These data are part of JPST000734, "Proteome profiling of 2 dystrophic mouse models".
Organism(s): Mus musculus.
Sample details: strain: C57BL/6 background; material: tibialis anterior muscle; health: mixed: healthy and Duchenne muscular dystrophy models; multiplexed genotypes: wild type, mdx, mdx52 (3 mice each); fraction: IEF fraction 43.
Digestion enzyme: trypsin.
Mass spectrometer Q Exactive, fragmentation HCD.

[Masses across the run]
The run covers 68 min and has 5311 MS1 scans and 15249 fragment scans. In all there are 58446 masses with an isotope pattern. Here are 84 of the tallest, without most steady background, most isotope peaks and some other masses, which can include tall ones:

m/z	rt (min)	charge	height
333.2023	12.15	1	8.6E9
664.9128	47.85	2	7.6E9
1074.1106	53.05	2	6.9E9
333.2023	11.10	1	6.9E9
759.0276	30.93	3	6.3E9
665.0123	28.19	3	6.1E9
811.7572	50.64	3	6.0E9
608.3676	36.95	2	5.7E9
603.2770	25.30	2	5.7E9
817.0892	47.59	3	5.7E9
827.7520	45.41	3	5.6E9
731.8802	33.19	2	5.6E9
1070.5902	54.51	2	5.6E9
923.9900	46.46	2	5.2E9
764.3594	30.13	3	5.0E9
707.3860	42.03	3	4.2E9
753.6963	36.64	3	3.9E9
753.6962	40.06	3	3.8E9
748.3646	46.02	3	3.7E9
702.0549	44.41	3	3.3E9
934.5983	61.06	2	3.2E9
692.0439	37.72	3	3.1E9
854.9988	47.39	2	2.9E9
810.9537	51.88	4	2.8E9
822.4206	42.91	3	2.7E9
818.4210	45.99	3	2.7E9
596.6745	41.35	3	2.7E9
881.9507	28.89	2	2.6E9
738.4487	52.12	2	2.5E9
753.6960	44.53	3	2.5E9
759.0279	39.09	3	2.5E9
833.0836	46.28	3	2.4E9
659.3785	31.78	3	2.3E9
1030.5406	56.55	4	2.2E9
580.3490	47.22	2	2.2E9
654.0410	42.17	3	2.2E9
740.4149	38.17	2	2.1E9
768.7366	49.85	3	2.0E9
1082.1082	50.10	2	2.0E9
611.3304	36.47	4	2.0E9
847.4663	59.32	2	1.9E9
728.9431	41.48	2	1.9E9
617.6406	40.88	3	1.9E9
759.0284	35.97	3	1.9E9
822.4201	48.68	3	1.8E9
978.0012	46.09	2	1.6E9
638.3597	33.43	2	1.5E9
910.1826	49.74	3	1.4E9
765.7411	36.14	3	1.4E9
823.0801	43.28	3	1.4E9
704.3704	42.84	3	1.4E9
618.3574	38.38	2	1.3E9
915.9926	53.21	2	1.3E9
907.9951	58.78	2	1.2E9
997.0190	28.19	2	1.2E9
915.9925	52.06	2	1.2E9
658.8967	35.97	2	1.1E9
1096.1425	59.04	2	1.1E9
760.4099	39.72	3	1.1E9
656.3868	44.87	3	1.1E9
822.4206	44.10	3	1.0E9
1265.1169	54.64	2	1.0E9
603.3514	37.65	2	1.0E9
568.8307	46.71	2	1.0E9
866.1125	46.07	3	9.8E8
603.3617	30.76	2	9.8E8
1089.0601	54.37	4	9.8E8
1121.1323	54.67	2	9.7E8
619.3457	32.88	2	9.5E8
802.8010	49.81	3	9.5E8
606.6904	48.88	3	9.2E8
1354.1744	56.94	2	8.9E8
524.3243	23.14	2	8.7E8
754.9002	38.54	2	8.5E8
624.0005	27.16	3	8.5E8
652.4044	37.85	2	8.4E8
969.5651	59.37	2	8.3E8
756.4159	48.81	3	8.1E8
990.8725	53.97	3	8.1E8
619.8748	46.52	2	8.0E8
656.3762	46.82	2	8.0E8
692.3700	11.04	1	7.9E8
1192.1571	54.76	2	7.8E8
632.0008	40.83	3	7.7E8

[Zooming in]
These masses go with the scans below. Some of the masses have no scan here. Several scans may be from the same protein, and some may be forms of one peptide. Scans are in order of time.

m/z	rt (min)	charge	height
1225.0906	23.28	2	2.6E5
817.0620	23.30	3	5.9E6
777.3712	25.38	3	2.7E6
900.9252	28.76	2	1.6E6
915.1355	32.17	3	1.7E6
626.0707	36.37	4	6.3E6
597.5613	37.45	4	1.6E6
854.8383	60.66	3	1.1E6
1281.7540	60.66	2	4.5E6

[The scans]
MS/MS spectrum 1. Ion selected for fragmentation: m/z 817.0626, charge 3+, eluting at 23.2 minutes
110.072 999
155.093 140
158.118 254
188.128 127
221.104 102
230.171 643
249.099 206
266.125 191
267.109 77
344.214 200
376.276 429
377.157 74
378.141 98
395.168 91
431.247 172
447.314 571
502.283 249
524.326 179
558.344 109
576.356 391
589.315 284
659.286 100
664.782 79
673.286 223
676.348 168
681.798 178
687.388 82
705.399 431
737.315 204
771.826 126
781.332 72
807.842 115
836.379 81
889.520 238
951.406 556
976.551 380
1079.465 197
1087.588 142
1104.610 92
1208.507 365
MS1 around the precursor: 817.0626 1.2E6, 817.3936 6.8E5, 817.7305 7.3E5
Sequence: [+229.1629]-NSASSC[+57.0215]DQEHQSALEEAK[+229.1629] (high, 99%)
Source protein: SPARC-related modular calcium-binding protein 2 (Smoc2, Q8CD91)
Peak labels:
110.072 999 imm. H
155.093 140 none
158.118 254 none
188.128 127 none
221.104 102 none
230.171 643 cleaved tag
249.099 206 internal EH-H2O
266.125 191 internal HQ
267.109 77 internal EH
344.214 200 b1
376.276 429 y1
377.157 74 internal QEH-H2O
378.141 98 none
395.168 91 internal QEH
431.247 172 b2
447.314 571 y2
502.283 249 b3
524.326 179 none
558.344 109 y3-H2O
576.356 391 y3
589.315 284 b4
659.286 100 none
664.782 79 none
673.286 223 b10^2
676.348 168 b5
681.798 178 none
687.388 82 y4-H2O
705.399 431 y4
737.315 204 b11^2
771.826 126 b12-H2O^2
781.332 72 none
807.842 115 b13-NH3^2
836.379 81 b6
889.520 238 y6
951.406 556 b7
976.551 380 y7
1079.465 197 b8
1087.588 142 y8-NH3
1104.610 92 y8
1208.507 365 b9

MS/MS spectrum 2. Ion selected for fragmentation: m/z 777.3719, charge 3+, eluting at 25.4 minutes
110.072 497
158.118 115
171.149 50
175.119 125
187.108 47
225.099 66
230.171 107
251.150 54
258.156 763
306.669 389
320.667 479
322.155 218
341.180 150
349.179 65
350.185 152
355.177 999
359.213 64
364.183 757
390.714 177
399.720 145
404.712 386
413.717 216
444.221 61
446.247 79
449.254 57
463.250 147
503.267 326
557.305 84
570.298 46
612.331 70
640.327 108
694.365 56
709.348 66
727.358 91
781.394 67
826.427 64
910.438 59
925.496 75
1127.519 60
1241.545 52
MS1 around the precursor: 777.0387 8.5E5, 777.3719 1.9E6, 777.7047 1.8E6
Sequence: [+229.1629]-ESGHSVVVDSEESHLADM[+15.9949]R selected as M+1 (high, 99%)
Source protein: Transport and Golgi organization protein 1 homolog (Mia3, Q8BI84)
Peak labels:
110.072 497 imm. H
158.118 115 none
171.149 50 none
175.119 125 y1
187.108 47 internal SV
225.099 66 internal HS
230.171 107 cleaved tag
251.150 54 internal HL
258.156 763 y2-CH4SO
306.669 389 none
320.667 479 b4^2
322.155 218 y2
341.180 150 none
349.179 65 none
350.185 152 none
355.177 999 b5-H2O^2
359.213 64 b1
364.183 757 b5^2
390.714 177 none
399.720 145 none
404.712 386 b6-H2O^2
413.717 216 b6^2
444.221 61 y4-CH4SO
446.247 79 b2
449.254 57 none
463.250 147 b7^2
503.267 326 b3
557.305 84 y5-CH4SO
570.298 46 b9^2
612.331 70 a4
640.327 108 b4
694.365 56 y6-CH4SO
709.348 66 b5-H2O
727.358 91 b5
781.394 67 y7-CH4SO
826.427 64 b6
910.438 59 y8-CH4SO
925.496 75 b7
1127.519 60 none
1241.545 52 y11-CH4SO

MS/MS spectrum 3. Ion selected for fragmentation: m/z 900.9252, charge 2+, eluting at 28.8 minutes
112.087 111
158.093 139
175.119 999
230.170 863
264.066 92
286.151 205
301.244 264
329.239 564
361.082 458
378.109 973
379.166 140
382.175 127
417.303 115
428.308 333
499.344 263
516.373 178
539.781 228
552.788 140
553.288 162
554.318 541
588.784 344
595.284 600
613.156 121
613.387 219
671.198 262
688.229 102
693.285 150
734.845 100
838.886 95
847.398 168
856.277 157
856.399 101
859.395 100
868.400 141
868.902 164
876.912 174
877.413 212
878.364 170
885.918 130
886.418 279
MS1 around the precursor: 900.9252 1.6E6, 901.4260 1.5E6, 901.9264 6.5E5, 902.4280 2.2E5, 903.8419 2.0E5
Sequence: unknown

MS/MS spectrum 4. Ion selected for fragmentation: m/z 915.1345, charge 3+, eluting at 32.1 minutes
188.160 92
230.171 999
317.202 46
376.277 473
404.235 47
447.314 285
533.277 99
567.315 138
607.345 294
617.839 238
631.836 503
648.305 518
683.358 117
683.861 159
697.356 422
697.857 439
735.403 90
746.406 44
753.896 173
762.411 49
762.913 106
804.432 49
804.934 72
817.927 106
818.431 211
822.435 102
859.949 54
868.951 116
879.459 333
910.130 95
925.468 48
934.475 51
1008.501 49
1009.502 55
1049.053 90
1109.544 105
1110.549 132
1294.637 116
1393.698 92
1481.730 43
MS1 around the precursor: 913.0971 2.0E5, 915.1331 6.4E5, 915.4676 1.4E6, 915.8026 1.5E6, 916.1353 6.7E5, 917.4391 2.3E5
Sequence: [+229.1629]-SSEDK[+229.1629]QEMLQTEGSQC[+57.0215]AK[+229.1629] (high, 99%)
Source protein: V-type proton ATPase subunit H (Atp6v1h, Q8BVE3)
Peak labels:
188.160 92 none
230.171 999 cleaved tag
317.202 46 b1
376.277 473 y1
404.235 47 b2
447.314 285 y2
533.277 99 b3
567.315 138 b6^2
607.345 294 y3
617.839 238 none
631.836 503 b7^2
648.305 518 b4
683.358 117 none
683.861 159 none
697.356 422 b8^2
697.857 439 b8^2 iso1
735.403 90 y4
746.406 44 internal K[+229.1629]QEM
753.896 173 b9^2
762.411 49 none
762.913 106 none
804.432 49 y5-H2O
804.934 72 none
817.927 106 b10^2
818.431 211 none
822.435 102 y5
859.949 54 none
868.951 116 none
879.459 333 y6
910.130 95 none
925.468 48 none
934.475 51 none
1008.501 49 y7
1009.502 55 y7 iso1
1049.053 90 none
1109.544 105 y8
1110.549 132 y8 iso1
1294.637 116 none
1393.698 92 b8
1481.730 43 y11

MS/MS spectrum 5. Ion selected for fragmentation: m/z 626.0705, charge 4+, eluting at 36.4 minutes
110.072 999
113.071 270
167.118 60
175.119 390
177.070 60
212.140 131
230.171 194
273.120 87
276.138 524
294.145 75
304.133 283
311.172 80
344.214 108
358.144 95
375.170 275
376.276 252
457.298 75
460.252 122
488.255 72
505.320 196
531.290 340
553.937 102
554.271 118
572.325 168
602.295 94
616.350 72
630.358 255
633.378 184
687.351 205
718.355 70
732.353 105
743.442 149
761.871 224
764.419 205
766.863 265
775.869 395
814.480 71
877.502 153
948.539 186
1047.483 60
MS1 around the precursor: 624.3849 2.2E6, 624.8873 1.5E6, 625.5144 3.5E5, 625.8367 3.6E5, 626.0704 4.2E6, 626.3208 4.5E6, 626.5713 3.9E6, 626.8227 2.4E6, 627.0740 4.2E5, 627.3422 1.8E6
Sequence: [+229.1629]-NIDDGTSDRPYSHALVAGIDR (high, 99%)
Source protein: Large ribosomal subunit protein eL27 (Rpl27, P61358)
Peak labels:
110.072 999 imm. H
113.071 270 none
167.118 60 none
175.119 390 y1
177.070 60 none
212.140 131 none
230.171 194 cleaved tag
273.120 87 y2-NH3
276.138 524 none
294.145 75 none
304.133 283 none
311.172 80 none
344.214 108 b1
358.144 95 none
375.170 275 none
376.276 252 none
457.298 75 b2
460.252 122 y4
488.255 72 none
505.320 196 none
531.290 340 y5
553.937 102 none
554.271 118 none
572.325 168 b3
602.295 94 b9^2
616.350 72 none
630.358 255 y6
633.378 184 none
687.351 205 b4
718.355 70 none
732.353 105 b11^2
743.442 149 y7
761.871 224 none
764.419 205 none
766.863 265 b12-H2O^2
775.869 395 b12^2
814.480 71 y8
877.502 153 none
948.539 186 none
1047.483 60 b8

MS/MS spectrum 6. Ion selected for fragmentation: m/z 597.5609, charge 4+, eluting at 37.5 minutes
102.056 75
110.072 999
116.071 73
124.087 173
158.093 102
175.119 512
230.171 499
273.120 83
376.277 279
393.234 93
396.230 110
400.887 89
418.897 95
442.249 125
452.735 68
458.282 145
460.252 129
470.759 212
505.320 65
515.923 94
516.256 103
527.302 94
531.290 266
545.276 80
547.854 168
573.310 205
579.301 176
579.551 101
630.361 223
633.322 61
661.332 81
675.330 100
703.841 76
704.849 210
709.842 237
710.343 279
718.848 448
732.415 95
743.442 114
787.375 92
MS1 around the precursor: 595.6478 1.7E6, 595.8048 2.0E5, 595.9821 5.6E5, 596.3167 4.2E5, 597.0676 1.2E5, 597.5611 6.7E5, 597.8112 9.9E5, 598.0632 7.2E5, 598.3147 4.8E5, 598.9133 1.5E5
Against scan 5, this peptide measures about 114.04 Da lighter. Recurring here: scan 5's y1, y4, y5, y6 and y7. Shifted by that mass, divided by the ion's charge: that scan's b3 to 458.282 (b2 here), b4 to 573.310 (b3 here), b9^2 to 545.276 (b8^2 here), b11^2 to 675.330 (b10^2 here), b12^2 to 718.848 (b11^2 here).
Sequence: [+229.1629]-IDDGTSDRPYSHALVAGIDR (high, 99%)
Source protein: Large ribosomal subunit protein eL27 (Rpl27, P61358)
Peak labels:
102.056 75 none
110.072 999 imm. H
116.071 73 none
124.087 173 none
158.093 102 y1-NH3
175.119 512 y1
230.171 499 cleaved tag
273.120 83 y2-NH3
376.277 279 none
393.234 93 none
396.230 110 none
400.887 89 none
418.897 95 none
442.249 125 none
452.735 68 none
458.282 145 b2
460.252 129 y4
470.759 212 none
505.320 65 none
515.923 94 none
516.256 103 none
527.302 94 none
531.290 266 y5
545.276 80 b8^2
547.854 168 none
573.310 205 b3
579.301 176 none
579.551 101 none
630.361 223 y6
633.322 61 none
661.332 81 none
675.330 100 b10^2
703.841 76 none
704.849 210 none
709.842 237 b11-H2O^2
710.343 279 b11-H2O^2 iso1
718.848 448 b11^2
732.415 95 none
743.442 114 y7
787.375 92 b12^2

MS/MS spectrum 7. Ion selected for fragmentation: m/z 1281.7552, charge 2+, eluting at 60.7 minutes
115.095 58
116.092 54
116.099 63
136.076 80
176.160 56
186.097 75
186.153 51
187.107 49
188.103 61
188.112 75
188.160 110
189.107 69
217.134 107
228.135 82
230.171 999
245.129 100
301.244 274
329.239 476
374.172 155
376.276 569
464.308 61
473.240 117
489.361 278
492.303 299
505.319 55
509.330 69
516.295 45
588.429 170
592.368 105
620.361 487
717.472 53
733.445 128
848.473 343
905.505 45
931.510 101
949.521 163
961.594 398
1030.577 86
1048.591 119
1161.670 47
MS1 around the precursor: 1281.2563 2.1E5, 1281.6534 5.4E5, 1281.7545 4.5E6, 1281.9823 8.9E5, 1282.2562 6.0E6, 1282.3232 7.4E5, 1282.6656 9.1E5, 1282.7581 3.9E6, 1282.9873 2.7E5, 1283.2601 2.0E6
Sequence: [+229.1629]-VYQIDTVINLNVPFEVIK[+229.1629] (high, 99%)
Source protein: GTP:AMP phosphotransferase AK3, mitochondrial (Ak3, Q9WTP7)
Peak labels:
115.095 58 none
116.092 54 none
116.099 63 none
136.076 80 imm. Y
176.160 56 none
186.097 75 none
186.153 51 none
187.107 49 none
188.103 61 none
188.112 75 none
188.160 110 none
189.107 69 none
217.134 107 internal PF-CO
228.135 82 internal IN
230.171 999 cleaved tag
245.129 100 internal PF
301.244 274 a1
329.239 476 b1
374.172 155 internal PFE
376.276 569 y1
464.308 61 a2
473.240 117 internal VPFE
489.361 278 y2
492.303 299 b2
505.319 55 none
509.330 69 none
516.295 45 none
588.429 170 y3
592.368 105 a3
620.361 487 b3
717.472 53 y4
733.445 128 b4
848.473 343 b5
905.505 45 none
931.510 101 b6-H2O
949.521 163 b6
961.594 398 y6
1030.577 86 b7-H2O
1048.591 119 b7
1161.670 47 b8

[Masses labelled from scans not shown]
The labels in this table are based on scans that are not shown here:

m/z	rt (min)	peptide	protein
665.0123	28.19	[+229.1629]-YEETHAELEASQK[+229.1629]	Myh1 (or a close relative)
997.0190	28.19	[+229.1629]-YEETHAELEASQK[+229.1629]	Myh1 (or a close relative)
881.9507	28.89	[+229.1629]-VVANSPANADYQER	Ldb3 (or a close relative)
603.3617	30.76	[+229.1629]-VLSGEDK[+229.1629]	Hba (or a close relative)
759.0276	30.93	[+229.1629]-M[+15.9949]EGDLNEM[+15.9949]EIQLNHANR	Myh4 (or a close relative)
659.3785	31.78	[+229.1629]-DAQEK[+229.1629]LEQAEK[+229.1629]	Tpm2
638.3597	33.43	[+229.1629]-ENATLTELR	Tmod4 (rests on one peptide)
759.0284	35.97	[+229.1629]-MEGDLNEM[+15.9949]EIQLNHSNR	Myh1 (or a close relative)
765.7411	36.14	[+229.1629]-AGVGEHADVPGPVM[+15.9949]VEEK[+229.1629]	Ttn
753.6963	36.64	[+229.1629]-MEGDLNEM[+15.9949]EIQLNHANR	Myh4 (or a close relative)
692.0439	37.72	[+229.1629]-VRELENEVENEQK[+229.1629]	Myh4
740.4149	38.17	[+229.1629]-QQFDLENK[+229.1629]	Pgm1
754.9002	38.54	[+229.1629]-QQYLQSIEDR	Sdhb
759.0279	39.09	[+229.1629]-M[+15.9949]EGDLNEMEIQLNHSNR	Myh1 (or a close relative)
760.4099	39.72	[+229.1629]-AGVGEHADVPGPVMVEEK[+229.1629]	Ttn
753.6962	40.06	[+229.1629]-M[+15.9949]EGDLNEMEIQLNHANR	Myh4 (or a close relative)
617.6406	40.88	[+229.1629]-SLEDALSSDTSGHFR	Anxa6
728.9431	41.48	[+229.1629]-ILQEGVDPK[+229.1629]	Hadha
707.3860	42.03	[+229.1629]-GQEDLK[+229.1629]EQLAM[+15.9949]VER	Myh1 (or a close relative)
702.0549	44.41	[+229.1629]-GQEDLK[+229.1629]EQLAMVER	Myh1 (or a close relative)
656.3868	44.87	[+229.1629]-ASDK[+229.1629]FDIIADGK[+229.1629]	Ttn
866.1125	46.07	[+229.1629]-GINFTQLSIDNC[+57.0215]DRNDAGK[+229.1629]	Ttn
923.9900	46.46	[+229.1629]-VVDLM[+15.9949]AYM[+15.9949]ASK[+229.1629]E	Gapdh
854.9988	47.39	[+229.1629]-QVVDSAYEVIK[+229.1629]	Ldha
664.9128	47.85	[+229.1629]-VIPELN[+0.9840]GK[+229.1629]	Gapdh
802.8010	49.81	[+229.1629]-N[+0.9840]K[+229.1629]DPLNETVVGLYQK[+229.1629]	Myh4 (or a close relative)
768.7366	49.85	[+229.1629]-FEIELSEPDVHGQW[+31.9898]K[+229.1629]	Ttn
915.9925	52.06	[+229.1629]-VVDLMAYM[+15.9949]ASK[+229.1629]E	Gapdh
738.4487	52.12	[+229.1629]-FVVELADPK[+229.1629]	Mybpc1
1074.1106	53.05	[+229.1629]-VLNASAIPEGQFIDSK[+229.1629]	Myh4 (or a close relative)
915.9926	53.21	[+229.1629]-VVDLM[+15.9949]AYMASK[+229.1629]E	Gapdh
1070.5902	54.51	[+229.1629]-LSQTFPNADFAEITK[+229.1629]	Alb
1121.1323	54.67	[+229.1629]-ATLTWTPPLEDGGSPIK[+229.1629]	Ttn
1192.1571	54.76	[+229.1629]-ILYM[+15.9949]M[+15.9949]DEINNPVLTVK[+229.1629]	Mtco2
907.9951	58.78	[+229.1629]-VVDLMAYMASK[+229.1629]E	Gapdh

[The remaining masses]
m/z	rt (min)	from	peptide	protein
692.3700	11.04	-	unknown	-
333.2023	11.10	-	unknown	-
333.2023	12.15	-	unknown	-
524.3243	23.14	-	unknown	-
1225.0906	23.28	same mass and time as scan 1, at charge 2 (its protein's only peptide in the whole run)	[+229.1629]-NSASSC[+57.0215]DQEHQSALEEAK[+229.1629]	Smoc2 (rests on one peptide)
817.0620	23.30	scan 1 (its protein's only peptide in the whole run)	[+229.1629]-NSASSC[+57.0215]DQEHQSALEEAK[+229.1629]	Smoc2 (rests on one peptide)
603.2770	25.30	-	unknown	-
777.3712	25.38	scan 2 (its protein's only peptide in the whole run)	[+229.1629]-ESGHSVVVDSEESHLADM[+15.9949]R selected as M+1	Mia3 (rests on one peptide)
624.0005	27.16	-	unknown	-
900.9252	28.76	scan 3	unknown	-
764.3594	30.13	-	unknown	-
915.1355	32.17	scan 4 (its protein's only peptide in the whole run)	[+229.1629]-SSEDK[+229.1629]QEMLQTEGSQC[+57.0215]AK[+229.1629]	Atp6v1h (rests on one peptide)
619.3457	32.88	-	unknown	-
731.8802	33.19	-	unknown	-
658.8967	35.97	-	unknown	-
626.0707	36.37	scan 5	[+229.1629]-NIDDGTSDRPYSHALVAGIDR	Rpl27
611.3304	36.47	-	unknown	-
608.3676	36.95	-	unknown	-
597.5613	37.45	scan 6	[+229.1629]-IDDGTSDRPYSHALVAGIDR	Rpl27
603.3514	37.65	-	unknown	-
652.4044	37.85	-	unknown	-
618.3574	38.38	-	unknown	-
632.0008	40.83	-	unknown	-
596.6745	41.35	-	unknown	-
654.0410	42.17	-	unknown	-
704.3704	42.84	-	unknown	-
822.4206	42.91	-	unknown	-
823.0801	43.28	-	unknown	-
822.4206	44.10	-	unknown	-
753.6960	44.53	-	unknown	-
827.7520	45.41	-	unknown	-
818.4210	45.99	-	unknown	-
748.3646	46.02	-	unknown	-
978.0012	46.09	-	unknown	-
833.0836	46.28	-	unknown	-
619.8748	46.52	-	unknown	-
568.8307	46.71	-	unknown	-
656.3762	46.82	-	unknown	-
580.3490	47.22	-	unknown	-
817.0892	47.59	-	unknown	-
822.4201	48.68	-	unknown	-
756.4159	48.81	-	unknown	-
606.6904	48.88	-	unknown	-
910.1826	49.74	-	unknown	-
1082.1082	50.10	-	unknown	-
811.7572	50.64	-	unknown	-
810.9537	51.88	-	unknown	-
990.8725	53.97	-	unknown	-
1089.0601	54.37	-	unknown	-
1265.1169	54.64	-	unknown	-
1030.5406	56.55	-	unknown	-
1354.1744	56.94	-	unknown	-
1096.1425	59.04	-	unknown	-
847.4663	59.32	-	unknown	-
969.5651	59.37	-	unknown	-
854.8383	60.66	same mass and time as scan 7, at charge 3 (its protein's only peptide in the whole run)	[+229.1629]-VYQIDTVINLNVPFEVIK[+229.1629]	Ak3 (rests on one peptide)
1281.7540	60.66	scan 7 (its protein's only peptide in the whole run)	[+229.1629]-VYQIDTVINLNVPFEVIK[+229.1629]	Ak3 (rests on one peptide)
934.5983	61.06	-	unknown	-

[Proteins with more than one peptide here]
- Scans 5 and 6: 2 peptides of Large ribosomal subunit protein eL27 (Rpl27, P61358). These scans cover residues 28-48 of its 136 residues.